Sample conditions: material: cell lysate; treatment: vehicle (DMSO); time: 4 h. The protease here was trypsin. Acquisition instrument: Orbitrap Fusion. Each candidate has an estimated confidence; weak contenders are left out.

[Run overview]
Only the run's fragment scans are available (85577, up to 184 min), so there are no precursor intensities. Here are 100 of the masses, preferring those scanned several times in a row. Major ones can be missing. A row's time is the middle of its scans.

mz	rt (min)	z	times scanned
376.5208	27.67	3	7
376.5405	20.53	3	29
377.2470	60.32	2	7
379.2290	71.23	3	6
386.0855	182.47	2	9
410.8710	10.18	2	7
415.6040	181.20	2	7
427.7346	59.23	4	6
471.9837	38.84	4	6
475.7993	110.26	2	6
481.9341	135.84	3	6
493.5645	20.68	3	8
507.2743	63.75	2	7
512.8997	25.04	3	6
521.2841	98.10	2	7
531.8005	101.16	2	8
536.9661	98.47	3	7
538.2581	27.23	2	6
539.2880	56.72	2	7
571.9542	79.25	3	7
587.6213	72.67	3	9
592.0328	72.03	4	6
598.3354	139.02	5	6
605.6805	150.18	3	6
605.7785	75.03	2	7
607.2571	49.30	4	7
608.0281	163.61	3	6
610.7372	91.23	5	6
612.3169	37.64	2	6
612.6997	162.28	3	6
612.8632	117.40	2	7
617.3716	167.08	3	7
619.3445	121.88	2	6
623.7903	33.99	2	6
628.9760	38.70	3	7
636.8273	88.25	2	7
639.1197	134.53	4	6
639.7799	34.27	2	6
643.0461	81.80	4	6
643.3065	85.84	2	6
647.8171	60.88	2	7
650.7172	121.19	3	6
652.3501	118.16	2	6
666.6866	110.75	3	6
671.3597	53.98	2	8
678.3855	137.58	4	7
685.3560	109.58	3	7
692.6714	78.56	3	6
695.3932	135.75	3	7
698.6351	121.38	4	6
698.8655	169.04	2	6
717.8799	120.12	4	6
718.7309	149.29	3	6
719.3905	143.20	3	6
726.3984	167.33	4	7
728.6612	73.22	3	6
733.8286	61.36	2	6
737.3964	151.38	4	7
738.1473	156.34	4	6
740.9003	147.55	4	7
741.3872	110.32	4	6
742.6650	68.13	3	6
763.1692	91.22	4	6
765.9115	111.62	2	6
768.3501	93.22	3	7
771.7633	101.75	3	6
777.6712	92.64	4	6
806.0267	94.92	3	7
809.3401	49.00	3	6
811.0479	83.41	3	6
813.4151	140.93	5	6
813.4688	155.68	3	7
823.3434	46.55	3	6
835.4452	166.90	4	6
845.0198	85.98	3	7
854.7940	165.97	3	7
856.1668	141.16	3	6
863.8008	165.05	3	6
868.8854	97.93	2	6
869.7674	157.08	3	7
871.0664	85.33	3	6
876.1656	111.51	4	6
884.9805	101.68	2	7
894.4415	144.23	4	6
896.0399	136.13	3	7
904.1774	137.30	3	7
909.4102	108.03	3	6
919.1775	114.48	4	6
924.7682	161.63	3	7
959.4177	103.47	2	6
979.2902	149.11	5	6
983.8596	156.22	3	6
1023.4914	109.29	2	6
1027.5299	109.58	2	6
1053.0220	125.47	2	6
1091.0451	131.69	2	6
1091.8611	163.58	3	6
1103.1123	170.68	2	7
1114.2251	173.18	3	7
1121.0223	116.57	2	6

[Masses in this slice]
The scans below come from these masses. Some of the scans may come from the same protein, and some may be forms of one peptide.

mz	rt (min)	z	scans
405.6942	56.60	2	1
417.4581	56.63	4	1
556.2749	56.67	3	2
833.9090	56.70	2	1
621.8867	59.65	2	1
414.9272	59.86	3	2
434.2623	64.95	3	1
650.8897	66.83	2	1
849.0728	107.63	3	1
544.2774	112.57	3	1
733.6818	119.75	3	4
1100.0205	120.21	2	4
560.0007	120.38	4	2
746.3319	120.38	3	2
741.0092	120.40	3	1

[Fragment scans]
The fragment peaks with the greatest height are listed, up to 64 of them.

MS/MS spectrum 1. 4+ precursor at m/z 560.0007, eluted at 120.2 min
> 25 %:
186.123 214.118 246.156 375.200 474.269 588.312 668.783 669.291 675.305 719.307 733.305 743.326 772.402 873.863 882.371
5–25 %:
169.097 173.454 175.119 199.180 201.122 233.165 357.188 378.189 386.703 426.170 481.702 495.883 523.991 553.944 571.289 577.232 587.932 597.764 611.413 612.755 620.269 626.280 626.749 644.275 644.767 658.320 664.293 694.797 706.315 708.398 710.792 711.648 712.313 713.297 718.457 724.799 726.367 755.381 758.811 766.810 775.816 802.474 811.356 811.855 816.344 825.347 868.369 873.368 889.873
Marked peaks: 175.119 = y1, 246.156 = y2, 375.200 = y3, 474.269 = y4, 588.312 = y5, 772.402 = y7, 386.703 = y7++, 644.275 = y11++, 694.797 = y12++, 743.326 = y13++, 214.118 = b2, 357.188 = y3-H2O, 571.289 = y5-NH3, 658.320 = y6-NH3, 755.381 = y7-NH3, 378.189 = y7-NH3++, 186.123 = a2, 426.170 = int FDY
Putative peptide: NVFDYLPTAYNEPSNVEAR + a calcium ion in place of two protons (+37.947 Da) (site open)
Assignment confidence: probable, 90%
From: Aldehyde-alcohol dehydrogenase (CLOSTASPAR_00305, C0CTK7, [Clostridium] asparagiforme)

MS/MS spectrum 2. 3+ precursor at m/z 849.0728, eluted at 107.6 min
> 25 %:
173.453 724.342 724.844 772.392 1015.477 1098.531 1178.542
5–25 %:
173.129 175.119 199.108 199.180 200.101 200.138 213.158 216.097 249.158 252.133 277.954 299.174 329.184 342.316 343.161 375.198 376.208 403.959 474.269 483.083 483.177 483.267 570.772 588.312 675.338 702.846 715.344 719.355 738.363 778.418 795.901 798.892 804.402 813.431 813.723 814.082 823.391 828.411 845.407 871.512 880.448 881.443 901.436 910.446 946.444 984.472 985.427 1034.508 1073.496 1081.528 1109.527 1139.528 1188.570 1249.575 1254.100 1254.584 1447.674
Compared with scan 1, this peptide measures about 308.22 Da heavier. The peaks in common include that scan's y1, y3, y4, y5 and y7.
Marked peaks: 175.119 = y1, 375.198 = y3, 474.269 = y4, 588.312 = y5, 675.338 = y6, 772.392 = y7, 901.436 = y8, 1015.477 = y9, 1178.542 = y10, 1249.575 = y11, 1447.674 = y13, 724.342 = y13++, 1098.531 = b9, 715.344 = y13-H2O++, 343.161 = int NVE, 724.844 = y13++ isotope
Putative peptide: AM[+15.9949]KNVFDYLPTAYNEPSNVEAR
Assignment confidence: confident, 99%
From: Aldehyde-alcohol dehydrogenase (CLOSTASPAR_00305, C0CTK7, [Clostridium] asparagiforme)

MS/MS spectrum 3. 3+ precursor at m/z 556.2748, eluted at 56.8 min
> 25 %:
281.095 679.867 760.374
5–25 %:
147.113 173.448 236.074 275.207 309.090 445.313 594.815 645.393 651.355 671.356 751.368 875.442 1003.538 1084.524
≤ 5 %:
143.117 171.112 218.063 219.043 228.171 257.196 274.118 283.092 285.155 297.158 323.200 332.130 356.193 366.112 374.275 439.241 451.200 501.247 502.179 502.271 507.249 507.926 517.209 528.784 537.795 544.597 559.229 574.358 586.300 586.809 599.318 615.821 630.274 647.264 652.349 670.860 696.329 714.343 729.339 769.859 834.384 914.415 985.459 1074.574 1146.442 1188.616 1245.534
Marked peaks: 147.113 = y1, 275.207 = y2, 374.275 = y3, 445.313 = y4, 574.358 = y5, 645.393 = y6, 323.200 = y6++, 875.442 = y8, 1003.538 = y9, 502.271 = y9++, 1074.574 = y10, 537.795 = y10++, 1188.616 = y11, 594.815 = y11++, 651.355 = y12++, 679.867 = y13++, 760.374 = y14++, 507.249 = y14+++, 309.090 = b2, 366.112 = b3, 257.196 = y2-H2O, 528.784 = y10-H2O++, 586.300 = y11-NH3++, 670.860 = y13-H2O++, 671.356 = y13-NH3++, 751.368 = y14-H2O++, 281.095 = a2, 143.117 = int GI-CO, 171.112 = int GI, 219.043 = int C[+58.0055]G, 228.171 = int VK, 285.155 = int GIN, 356.193 = int GINA
Putative peptide: FC[+58.0055]GINAKDDAEAVKK
Assignment confidence: probable, 90%
From: Aldehyde-alcohol dehydrogenase (CLOSTASPAR_00305, C0CTK7, [Clostridium] asparagiforme)

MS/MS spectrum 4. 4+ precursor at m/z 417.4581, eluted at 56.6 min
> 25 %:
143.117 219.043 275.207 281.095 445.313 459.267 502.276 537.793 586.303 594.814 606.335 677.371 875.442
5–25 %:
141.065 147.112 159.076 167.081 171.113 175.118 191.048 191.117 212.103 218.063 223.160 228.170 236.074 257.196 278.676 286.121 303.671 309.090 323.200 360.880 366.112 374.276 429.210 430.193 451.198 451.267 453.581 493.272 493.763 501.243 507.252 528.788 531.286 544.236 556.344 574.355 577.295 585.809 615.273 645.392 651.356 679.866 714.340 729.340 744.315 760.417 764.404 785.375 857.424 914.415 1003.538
Same neutral mass as scan 3, at another charge and at about the same time. Recurring here: scan 3's y8, y9, y9++, y10++, y11++, y12++, y13++ and y14+++.
Marked peaks: 147.112 = y1, 275.207 = y2, 374.276 = y3, 445.313 = y4, 223.160 = y4++, 574.355 = y5, 645.392 = y6, 323.200 = y6++, 760.417 = y7, 875.442 = y8, 1003.538 = y9, 502.276 = y9++, 537.793 = y10++, 594.814 = y11++, 651.356 = y12++, 679.866 = y13++, 453.581 = y13+++, 507.252 = y14+++, 309.090 = b2, 366.112 = b3, 257.196 = y2-H2O, 556.344 = y5-H2O, 278.676 = y5-H2O++, 493.272 = y9-H2O++, 493.763 = y9-NH3++, 528.788 = y10-H2O++, 585.809 = y11-H2O++, 586.303 = y11-NH3++, 281.095 = a2, 143.117 = int GI-CO, 171.113 = int GI, 191.048 = int C[+58.0055]G-CO, 219.043 = int C[+58.0055]G, 228.170 = int VK, 429.210 = int NAKD, 430.193 = int AKDD
Putative peptide: FC[+58.0055]GINAKDDAEAVKK
Assignment confidence: probable, 90%
From: Aldehyde-alcohol dehydrogenase (CLOSTASPAR_00305, C0CTK7, [Clostridium] asparagiforme)
Probably co-isolated: ASAFGNIR (2+, m/z 418.22): 159.076 = b2, 175.118 = y1, 459.267 = y4, 606.335 = y5, 677.371 = y6, 764.404 = y7

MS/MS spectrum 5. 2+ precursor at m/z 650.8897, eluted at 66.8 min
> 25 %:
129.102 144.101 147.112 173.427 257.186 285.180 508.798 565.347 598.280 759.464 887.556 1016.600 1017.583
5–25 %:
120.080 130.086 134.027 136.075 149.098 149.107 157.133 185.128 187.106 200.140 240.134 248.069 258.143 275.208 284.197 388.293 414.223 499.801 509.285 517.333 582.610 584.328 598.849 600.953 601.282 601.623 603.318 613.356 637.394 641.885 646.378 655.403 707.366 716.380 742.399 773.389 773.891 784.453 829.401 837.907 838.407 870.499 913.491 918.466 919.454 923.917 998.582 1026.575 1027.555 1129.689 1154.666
Marked peaks: none
Putative peptide: none found

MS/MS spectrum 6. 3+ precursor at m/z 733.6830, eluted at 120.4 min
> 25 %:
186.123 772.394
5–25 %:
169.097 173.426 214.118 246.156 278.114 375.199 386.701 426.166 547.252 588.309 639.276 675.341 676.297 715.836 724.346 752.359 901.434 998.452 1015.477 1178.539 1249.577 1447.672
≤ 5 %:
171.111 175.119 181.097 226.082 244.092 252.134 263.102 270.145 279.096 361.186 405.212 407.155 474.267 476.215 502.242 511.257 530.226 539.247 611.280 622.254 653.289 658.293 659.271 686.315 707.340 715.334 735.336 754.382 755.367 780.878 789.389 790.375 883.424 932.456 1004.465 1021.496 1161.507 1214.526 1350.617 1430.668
Compared with scan 1, the neutral mass is about 37.95 Da lighter. Shared peaks include that scan's b2, y1, y2, y3, y4, y5, y7 and y7++. Moved by the same mass, divided by the ion's charge: scan 1's y13++ to 724.346.
Marked peaks: 175.119 = y1, 246.156 = y2, 375.199 = y3, 474.267 = y4, 588.309 = y5, 675.341 = y6, 772.394 = y7, 386.701 = y7++, 901.434 = y8, 1015.477 = y9, 1178.539 = y10, 1249.577 = y11, 1350.617 = y12, 1447.672 = y13, 724.346 = y13++, 780.878 = y14++, 214.118 = b2, 361.186 = b3, 476.215 = b4, 639.276 = b5, 752.359 = b6, 1021.496 = b9, 754.382 = y7-H2O, 755.367 = y7-NH3, 883.424 = y8-H2O, 998.452 = y9-NH3, 1161.507 = y10-NH3, 715.334 = y13-H2O++, 715.836 = y13-NH3++, 622.254 = b5-NH3, 735.336 = b6-NH3, 932.456 = b8-H2O, 1004.465 = b9-NH3, 186.123 = a2, 611.280 = a5, 226.082 = int NE-H2O, 244.092 = int NE, 252.134 = int PTA-H2O, 263.102 = int FD, 270.145 = int PTA, 278.114 = int YN, 279.096 = int DY, 407.155 = int YNE, 426.166 = int FDY, 539.247 = int FDYL, 547.252 = int PTAYN, 676.297 = int PTAYNE
Putative peptide: NVFDYLPTAYNEPSNVEAR
Assignment confidence: confident, 99%
From: Aldehyde-alcohol dehydrogenase (CLOSTASPAR_00305, C0CTK7, [Clostridium] asparagiforme)

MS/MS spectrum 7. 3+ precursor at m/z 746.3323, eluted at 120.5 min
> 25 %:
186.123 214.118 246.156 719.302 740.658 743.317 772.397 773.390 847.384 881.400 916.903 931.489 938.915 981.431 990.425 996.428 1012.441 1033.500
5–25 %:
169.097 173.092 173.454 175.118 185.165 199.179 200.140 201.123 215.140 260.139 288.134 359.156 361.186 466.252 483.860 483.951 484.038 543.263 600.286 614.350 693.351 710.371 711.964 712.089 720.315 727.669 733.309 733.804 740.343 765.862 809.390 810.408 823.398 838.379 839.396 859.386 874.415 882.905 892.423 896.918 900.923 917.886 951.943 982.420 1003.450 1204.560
Marked peaks: 175.118 = y1, 246.156 = y2, 772.397 = y7, 743.317 = y13++, 881.400 = y15++, 938.915 = y16++, 1012.441 = y17++, 214.118 = b2, 361.186 = b3, 1003.450 = y17-H2O++, 186.123 = a2, 740.658 = p-NH3+++
Putative peptide: NVFDYLPTAYNEPSNVEAR with a calcium ion in place of two protons (+37.947 Da); the site is not settled
Assignment confidence: possible, 40%
From: Aldehyde-alcohol dehydrogenase (CLOSTASPAR_00305, C0CTK7, [Clostridium] asparagiforme), if the peptide is right

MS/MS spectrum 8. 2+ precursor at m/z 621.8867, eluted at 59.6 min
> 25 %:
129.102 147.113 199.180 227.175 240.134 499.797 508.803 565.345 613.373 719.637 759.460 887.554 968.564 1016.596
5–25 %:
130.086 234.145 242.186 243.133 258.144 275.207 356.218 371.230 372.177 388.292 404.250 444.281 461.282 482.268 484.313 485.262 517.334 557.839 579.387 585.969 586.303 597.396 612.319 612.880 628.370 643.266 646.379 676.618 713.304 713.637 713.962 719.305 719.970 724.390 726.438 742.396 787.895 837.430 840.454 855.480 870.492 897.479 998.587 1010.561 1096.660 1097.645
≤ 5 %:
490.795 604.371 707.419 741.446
Marked peaks: 147.113 = y1, 275.207 = y2, 388.292 = y3, 517.334 = y4, 646.379 = y5, 759.460 = y6, 887.554 = y7, 444.281 = y7++, 1016.596 = y8, 508.803 = y8++, 565.345 = y9++, 227.175 = b2, 356.218 = b3, 484.313 = b4, 597.396 = b5, 726.438 = b6, 855.480 = b7, 968.564 = b8, 1096.660 = b9, 129.102 = y1-H2O, 130.086 = y1-NH3, 628.370 = y5-H2O, 741.446 = y6-H2O, 371.230 = y6-H2O++, 998.587 = y8-H2O, 499.797 = y8-H2O++, 579.387 = b5-H2O, 199.180 = a2, 612.880 = p-H2O++, 613.373 = p-NH3++, 240.134 = int EK-H2O, 242.186 = int KI, 243.133 = int IE, 258.144 = int EK, 372.177 = int IEE, 485.262 = int IEEL
Putative peptide: LIEKIEELKK
Assignment confidence: confident, 99%
From: Aldehyde-alcohol dehydrogenase (CLOSTASPAR_00305, C0CTK7, [Clostridium] asparagiforme)
Probably co-isolated: RLQEVVDGISK (2+, m/z 622.35): 234.145 = y2, 404.250 = y4, 840.454 = b7, 897.479 = b8, 1010.561 = b9

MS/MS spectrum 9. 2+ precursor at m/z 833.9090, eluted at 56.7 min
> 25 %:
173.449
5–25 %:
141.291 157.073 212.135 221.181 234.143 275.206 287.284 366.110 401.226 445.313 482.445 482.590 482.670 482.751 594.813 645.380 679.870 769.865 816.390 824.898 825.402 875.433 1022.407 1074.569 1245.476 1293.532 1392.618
The same neutral mass as scan 4, in a different charge state and at about the same time. Recurring here: that scan's b3, y2, y4, y6, y8, y11++ and y13++.
Marked peaks: 275.206 = y2, 445.313 = y4, 645.380 = y6, 875.433 = y8, 1074.569 = y10, 594.813 = y11++, 679.870 = y13++, 366.110 = b3, 1022.407 = b9, 1293.532 = b12, 1392.618 = b13, 824.898 = p-H2O++, 825.402 = p-NH3++
Putative peptide: FC[+58.0055]GINAKDDAEAVKK
Assignment confidence: probable, 90%
From: Aldehyde-alcohol dehydrogenase (CLOSTASPAR_00305, C0CTK7, [Clostridium] asparagiforme)

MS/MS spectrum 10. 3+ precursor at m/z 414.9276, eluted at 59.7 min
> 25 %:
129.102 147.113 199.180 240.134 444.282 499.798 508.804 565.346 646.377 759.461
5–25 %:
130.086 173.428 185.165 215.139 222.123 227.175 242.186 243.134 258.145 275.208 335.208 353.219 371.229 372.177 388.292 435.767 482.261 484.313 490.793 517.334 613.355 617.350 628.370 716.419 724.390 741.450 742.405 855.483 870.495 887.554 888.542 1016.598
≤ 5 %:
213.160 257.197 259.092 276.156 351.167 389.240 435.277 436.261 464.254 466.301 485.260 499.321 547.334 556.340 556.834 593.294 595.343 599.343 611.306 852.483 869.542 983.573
Same neutral mass as scan 8, at another charge and at about the same time. Shared peaks include that scan's y4, y5, y6, y7, y7++, y8, y8++ and y9++.
Marked peaks: 147.113 = y1, 275.208 = y2, 388.292 = y3, 517.334 = y4, 646.377 = y5, 759.461 = y6, 887.554 = y7, 444.282 = y7++, 1016.598 = y8, 508.804 = y8++, 565.346 = y9++, 227.175 = b2, 484.313 = b4, 855.483 = b7, 129.102 = y1-H2O, 130.086 = y1-NH3, 257.197 = y2-H2O, 499.321 = y4-H2O, 628.370 = y5-H2O, 741.450 = y6-H2O, 371.229 = y6-H2O++, 869.542 = y7-H2O, 435.277 = y7-H2O++, 435.767 = y7-NH3++, 499.798 = y8-H2O++, 556.340 = y9-H2O++, 556.834 = y9-NH3++, 466.301 = b4-H2O, 199.180 = a2, 215.139 = int IE-CO, 240.134 = int EK-H2O, 242.186 = int KI, 243.134 = int IE, 258.145 = int EK, 259.092 = int EE, 372.177 = int IEE, 485.260 = int IEEL
Putative peptide: LIEKIEELKK
Assignment confidence: confident, 99%
From: Aldehyde-alcohol dehydrogenase (CLOSTASPAR_00305, C0CTK7, [Clostridium] asparagiforme)

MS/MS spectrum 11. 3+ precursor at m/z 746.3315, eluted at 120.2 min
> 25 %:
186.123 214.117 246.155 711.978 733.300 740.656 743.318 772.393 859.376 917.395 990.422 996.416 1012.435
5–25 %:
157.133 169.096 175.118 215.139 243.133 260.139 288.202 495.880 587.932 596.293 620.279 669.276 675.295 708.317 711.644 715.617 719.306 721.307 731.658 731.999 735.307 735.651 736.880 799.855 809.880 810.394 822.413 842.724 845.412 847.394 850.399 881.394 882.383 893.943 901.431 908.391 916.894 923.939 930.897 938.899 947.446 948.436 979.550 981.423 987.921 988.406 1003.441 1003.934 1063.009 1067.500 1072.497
Same neutral mass and time as scan 1, whose b2, y2, y7 and y13++ recur. So this is probably the same peptide, though this scan can't settle it alone.
Marked peaks: none
Putative peptide: unassigned

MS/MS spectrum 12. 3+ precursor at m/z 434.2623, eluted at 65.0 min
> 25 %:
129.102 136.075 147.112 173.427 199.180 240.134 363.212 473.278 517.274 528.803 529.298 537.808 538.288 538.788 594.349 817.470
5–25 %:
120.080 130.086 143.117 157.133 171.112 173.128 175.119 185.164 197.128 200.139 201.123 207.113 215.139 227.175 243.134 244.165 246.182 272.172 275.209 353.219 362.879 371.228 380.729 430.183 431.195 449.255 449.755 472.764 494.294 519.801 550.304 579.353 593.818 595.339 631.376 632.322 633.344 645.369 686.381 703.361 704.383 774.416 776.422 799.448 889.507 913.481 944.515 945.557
Marked peaks: none
Putative peptide: unidentified

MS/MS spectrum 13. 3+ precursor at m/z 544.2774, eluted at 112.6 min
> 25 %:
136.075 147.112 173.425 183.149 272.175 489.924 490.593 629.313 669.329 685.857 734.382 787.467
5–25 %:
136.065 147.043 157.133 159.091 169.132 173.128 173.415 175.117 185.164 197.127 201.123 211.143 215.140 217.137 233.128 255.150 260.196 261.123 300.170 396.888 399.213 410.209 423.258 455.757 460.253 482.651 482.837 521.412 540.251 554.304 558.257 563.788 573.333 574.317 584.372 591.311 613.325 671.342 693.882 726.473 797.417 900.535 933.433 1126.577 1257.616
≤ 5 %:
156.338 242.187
Marked peaks: 147.112 = y1, 260.196 = y2, 423.258 = y3, 554.304 = y4, 669.329 = y5, 797.417 = y6, 399.213 = y6++, 455.757 = y7++, 1126.577 = y9, 563.788 = y9++, 1257.616 = y10, 629.313 = y10++, 685.857 = y11++, 734.382 = y12++, 489.924 = y12+++, 261.123 = b2, 242.187 = y2-H2O, 233.128 = a2, 183.149 = int PL-CO, 211.143 = int PL, 558.257 = int PLMSE, 671.342 = int PLMSEI, 136.075 = imm. Y
Putative peptide: YPLMSEIKDMYLK
Assignment confidence: confident, 99%
From: Aldehyde-alcohol dehydrogenase (CLOSTASPAR_00305, C0CTK7, [Clostridium] asparagiforme)

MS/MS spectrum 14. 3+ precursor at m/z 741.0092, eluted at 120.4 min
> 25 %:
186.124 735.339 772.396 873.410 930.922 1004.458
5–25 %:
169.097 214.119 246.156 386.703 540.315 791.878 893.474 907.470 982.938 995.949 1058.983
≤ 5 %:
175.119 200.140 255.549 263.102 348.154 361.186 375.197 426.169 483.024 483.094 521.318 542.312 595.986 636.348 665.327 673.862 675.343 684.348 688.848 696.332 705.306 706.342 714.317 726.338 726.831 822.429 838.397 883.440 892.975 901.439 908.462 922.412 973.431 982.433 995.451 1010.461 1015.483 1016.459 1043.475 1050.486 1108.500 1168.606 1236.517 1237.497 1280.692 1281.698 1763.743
Marked peaks: none
Putative peptide: unassigned

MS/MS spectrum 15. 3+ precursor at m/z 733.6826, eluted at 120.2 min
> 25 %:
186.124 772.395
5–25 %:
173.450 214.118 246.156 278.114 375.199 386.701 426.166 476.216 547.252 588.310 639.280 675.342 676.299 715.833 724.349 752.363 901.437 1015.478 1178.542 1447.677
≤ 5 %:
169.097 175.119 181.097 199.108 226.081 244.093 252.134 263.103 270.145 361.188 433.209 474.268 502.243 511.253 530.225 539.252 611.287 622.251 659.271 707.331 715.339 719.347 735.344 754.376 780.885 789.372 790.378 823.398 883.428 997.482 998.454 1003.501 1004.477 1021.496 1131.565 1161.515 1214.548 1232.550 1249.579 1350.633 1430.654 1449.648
Same precursor as scan 6 and at about the same time. The peaks in common include scan 6's y8, y9, y10, y11, y12, y13, y13++ and y14++.
Marked peaks: 175.119 = y1, 246.156 = y2, 375.199 = y3, 474.268 = y4, 588.310 = y5, 675.342 = y6, 772.395 = y7, 386.701 = y7++, 901.437 = y8, 1015.478 = y9, 1178.542 = y10, 1249.579 = y11, 1350.633 = y12, 1447.677 = y13, 724.349 = y13++, 780.885 = y14++, 214.118 = b2, 361.188 = b3, 476.216 = b4, 639.280 = b5, 752.363 = b6, 1021.496 = b9, 883.428 = y8-H2O, 998.454 = y9-NH3, 1161.515 = y10-NH3, 1232.550 = y11-NH3, 1430.654 = y13-NH3, 715.339 = y13-H2O++, 715.833 = y13-NH3++, 622.251 = b5-NH3, 1004.477 = b9-NH3, 186.124 = a2, 611.287 = a5, 181.097 = int PT-H2O, 199.108 = int PT, 226.081 = int NE-H2O, 244.093 = int NE, 252.134 = int PTA-H2O, 263.103 = int FD, 270.145 = int PTA, 278.114 = int YN, 426.166 = int FDY, 433.209 = int PTAY, 539.252 = int FDYL, 547.252 = int PTAYN
Putative peptide: NVFDYLPTAYNEPSNVEAR
Assignment confidence: confident, 99%
From: Aldehyde-alcohol dehydrogenase (CLOSTASPAR_00305, C0CTK7, [Clostridium] asparagiforme)

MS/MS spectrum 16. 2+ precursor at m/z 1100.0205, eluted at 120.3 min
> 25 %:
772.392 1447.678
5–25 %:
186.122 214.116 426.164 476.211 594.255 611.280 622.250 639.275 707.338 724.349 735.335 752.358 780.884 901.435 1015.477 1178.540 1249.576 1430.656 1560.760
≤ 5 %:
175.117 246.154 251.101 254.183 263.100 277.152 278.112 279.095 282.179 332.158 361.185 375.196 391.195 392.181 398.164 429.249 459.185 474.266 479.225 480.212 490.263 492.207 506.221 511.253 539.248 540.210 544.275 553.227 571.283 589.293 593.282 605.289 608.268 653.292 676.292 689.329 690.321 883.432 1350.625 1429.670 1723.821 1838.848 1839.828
Same neutral mass as scan 15, in a different charge state and at about the same time. Recurring here: that scan's y7, y8, y9, y10, y11, y12, y13 and y14++.
Marked peaks: 175.117 = y1, 246.154 = y2, 375.196 = y3, 474.266 = y4, 772.392 = y7, 901.435 = y8, 1015.477 = y9, 1178.540 = y10, 1249.576 = y11, 1350.625 = y12, 1447.678 = y13, 1560.760 = y14, 780.884 = y14++, 1723.821 = y15, 1838.848 = y16, 214.116 = b2, 361.185 = b3, 476.211 = b4, 639.275 = b5, 752.358 = b6, 571.283 = y5-NH3, 883.432 = y8-H2O, 1429.670 = y13-H2O, 1430.656 = y13-NH3, 459.185 = b4-NH3, 622.250 = b5-NH3, 735.335 = b6-NH3, 186.122 = a2, 611.280 = a5, 251.101 = int DY-CO, 263.100 = int FD, 277.152 = int YL, 278.112 = int YN, 279.095 = int DY, 392.181 = int DYL, 426.164 = int FDY, 539.248 = int FDYL, 676.292 = int PTAYNE
Putative peptide: NVFDYLPTAYNEPSNVEAR
Assignment confidence: confident, 99%
From: Aldehyde-alcohol dehydrogenase (CLOSTASPAR_00305, C0CTK7, [Clostridium] asparagiforme)

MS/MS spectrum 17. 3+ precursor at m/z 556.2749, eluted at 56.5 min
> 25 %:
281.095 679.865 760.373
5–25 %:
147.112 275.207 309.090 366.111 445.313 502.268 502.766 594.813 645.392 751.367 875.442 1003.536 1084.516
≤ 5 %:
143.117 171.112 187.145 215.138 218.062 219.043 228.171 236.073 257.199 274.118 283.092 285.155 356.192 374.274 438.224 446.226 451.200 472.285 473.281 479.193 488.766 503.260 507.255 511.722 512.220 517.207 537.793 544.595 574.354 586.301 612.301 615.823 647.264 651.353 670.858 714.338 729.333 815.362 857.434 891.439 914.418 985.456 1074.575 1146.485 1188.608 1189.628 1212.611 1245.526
The same precursor as scan 3 and at about the same time. Shared peaks include that scan's y9++, y10, y10++, y11, y11++, y12++, y13++ and y14++.
Marked peaks: 147.112 = y1, 275.207 = y2, 374.274 = y3, 445.313 = y4, 574.354 = y5, 645.392 = y6, 875.442 = y8, 438.224 = y8++, 1003.536 = y9, 502.268 = y9++, 1074.575 = y10, 537.793 = y10++, 1188.608 = y11, 594.813 = y11++, 651.353 = y12++, 679.865 = y13++, 760.373 = y14++, 309.090 = b2, 366.111 = b3, 479.193 = b4, 647.264 = b12++, 257.199 = y2-H2O, 857.434 = y8-H2O, 586.301 = y11-NH3++, 670.858 = y13-H2O++, 751.367 = y14-H2O++, 281.095 = a2, 451.200 = a4, 143.117 = int GI-CO, 171.112 = int GI, 219.043 = int C[+58.0055]G, 228.171 = int VK, 285.155 = int GIN, 356.192 = int GINA
Putative peptide: FC[+58.0055]GINAKDDAEAVKK
Assignment confidence: probable, 90%
From: Aldehyde-alcohol dehydrogenase (CLOSTASPAR_00305, C0CTK7, [Clostridium] asparagiforme)

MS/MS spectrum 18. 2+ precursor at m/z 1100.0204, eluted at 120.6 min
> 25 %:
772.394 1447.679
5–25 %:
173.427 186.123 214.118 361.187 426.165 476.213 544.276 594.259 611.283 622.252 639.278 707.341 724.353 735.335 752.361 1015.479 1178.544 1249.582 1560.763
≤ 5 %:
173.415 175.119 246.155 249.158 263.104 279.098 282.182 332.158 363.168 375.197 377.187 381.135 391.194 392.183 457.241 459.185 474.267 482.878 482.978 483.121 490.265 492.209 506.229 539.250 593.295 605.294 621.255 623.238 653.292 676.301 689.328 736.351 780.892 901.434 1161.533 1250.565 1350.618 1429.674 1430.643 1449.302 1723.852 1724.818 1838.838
The same precursor as scan 16 and at about the same time. The peaks in common include that scan's y9, y10, y11, y12, y13, y14, y14++ and y16.
Marked peaks: 175.119 = y1, 246.155 = y2, 375.197 = y3, 474.267 = y4, 772.394 = y7, 901.434 = y8, 1015.479 = y9, 1178.544 = y10, 1249.582 = y11, 1350.618 = y12, 1447.679 = y13, 1560.763 = y14, 780.892 = y14++, 1838.838 = y16, 214.118 = b2, 361.187 = b3, 476.213 = b4, 639.278 = b5, 752.361 = b6, 457.241 = y4-NH3, 1429.674 = y13-H2O, 1430.643 = y13-NH3, 459.185 = b4-NH3, 622.252 = b5-NH3, 735.335 = b6-NH3, 186.123 = a2, 611.283 = a5, 263.104 = int FD, 279.098 = int DY, 392.183 = int DYL, 426.165 = int FDY, 539.250 = int FDYL
Putative peptide: NVFDYLPTAYNEPSNVEAR
Assignment confidence: confident, 99%
From: Aldehyde-alcohol dehydrogenase (CLOSTASPAR_00305, C0CTK7, [Clostridium] asparagiforme)

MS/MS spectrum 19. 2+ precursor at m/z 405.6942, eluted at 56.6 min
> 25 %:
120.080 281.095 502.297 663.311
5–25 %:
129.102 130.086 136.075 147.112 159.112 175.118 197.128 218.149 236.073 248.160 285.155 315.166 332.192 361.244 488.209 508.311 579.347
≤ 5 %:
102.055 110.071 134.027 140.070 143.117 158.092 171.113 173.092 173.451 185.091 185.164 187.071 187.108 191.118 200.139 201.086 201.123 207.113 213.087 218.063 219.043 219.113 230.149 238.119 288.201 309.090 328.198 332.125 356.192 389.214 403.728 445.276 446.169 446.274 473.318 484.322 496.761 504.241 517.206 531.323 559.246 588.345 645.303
Compared with scan 3, this peptide measures about 856.43 Da lighter. Recurring here: scan 3's b2 and y1. Shifted by that mass: that scan's y10 to 218.149 (y2 here), y11 to 332.192 (y3 here).
Marked peaks: 147.112 = y1, 218.149 = y2, 332.192 = y3, 445.276 = y4, 502.297 = y5, 663.311 = y6, 309.090 = b2, 129.102 = y1-H2O, 130.086 = y1-NH3, 200.139 = y2-H2O, 201.123 = y2-NH3, 315.166 = y3-NH3, 281.095 = a2, 143.117 = int GI-CO, 171.113 = int GI, 219.043 = int C[+58.0055]G, 285.155 = int GIN, 332.125 = int C[+58.0055]GI, 356.192 = int GINA, 446.169 = int C[+58.0055]GIN, 120.080 = imm. F
Putative peptide: FC[+58.0055]GINAK
Assignment confidence: probable, 90%
From: Aldehyde-alcohol dehydrogenase (CLOSTASPAR_00305, C0CTK7, [Clostridium] asparagiforme)

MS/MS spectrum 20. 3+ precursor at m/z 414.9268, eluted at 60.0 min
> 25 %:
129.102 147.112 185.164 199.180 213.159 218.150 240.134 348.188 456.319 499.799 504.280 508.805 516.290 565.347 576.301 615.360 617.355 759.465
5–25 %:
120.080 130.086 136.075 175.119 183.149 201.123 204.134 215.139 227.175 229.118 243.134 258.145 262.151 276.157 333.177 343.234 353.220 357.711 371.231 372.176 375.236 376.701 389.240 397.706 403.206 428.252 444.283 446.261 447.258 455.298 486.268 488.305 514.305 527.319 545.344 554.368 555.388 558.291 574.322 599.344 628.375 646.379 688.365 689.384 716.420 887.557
Same neutral mass as scan 8, in a different charge state and at about the same time. Recurring here: scan 8's b2, y1, y5, y6, y7, y7++, y8++ and y9++.
Marked peaks: 147.112 = y1, 646.379 = y5, 759.465 = y6, 887.557 = y7, 444.283 = y7++, 508.805 = y8++, 565.347 = y9++, 227.175 = b2, 129.102 = y1-H2O, 130.086 = y1-NH3, 628.375 = y5-H2O, 371.231 = y6-H2O++, 499.799 = y8-H2O++, 199.180 = a2, 372.176 = int IEE
Putative peptide: LIEKIEELKK
Assignment confidence: confident, 99%
From: Aldehyde-alcohol dehydrogenase (CLOSTASPAR_00305, C0CTK7, [Clostridium] asparagiforme)

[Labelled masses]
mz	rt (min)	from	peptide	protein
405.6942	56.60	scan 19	FC[+58.0055]GINAK	Aldehyde-alcohol dehydrogenase (C0CTK7)
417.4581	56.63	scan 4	FC[+58.0055]GINAKDDAEAVKK	Aldehyde-alcohol dehydrogenase (C0CTK7)
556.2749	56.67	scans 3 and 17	FC[+58.0055]GINAKDDAEAVKK	Aldehyde-alcohol dehydrogenase (C0CTK7)
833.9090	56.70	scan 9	FC[+58.0055]GINAKDDAEAVKK	Aldehyde-alcohol dehydrogenase (C0CTK7)
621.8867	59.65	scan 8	LIEKIEELKK	Aldehyde-alcohol dehydrogenase (C0CTK7)
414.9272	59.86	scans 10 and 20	LIEKIEELKK	Aldehyde-alcohol dehydrogenase (C0CTK7)
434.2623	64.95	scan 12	no label	-
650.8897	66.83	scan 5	no label	-
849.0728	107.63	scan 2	AM[+15.9949]KNVFDYLPTAYNEPSNVEAR	Aldehyde-alcohol dehydrogenase (C0CTK7)
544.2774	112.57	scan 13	YPLMSEIKDMYLK	Aldehyde-alcohol dehydrogenase (C0CTK7)
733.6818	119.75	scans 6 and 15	NVFDYLPTAYNEPSNVEAR	Aldehyde-alcohol dehydrogenase (C0CTK7)
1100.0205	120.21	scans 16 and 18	NVFDYLPTAYNEPSNVEAR	Aldehyde-alcohol dehydrogenase (C0CTK7)
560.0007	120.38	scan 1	NVFDYLPTAYNEPSNVEAR with a calcium ion in place of two protons (+37.947 Da); the site is not settled	Aldehyde-alcohol dehydrogenase (C0CTK7)
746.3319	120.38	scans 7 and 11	NVFDYLPTAYNEPSNVEAR with a calcium ion in place of two protons (+37.947 Da) (unlocalised) (only a guess)	Aldehyde-alcohol dehydrogenase (C0CTK7), if the peptide is right
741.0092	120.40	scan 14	no label	-

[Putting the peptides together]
- Scans 1, 2, 3, 4, 6, 8, 9, 10, 13, 15, 16, 17, 18, 19 and 20: 6 peptides of Aldehyde-alcohol dehydrogenase (CLOSTASPAR_00305, C0CTK7, [Clostridium] asparagiforme). These scans cover residues 691-712, 793-817 and 858-870 of its 875 residues. Scan 7 may belong here too.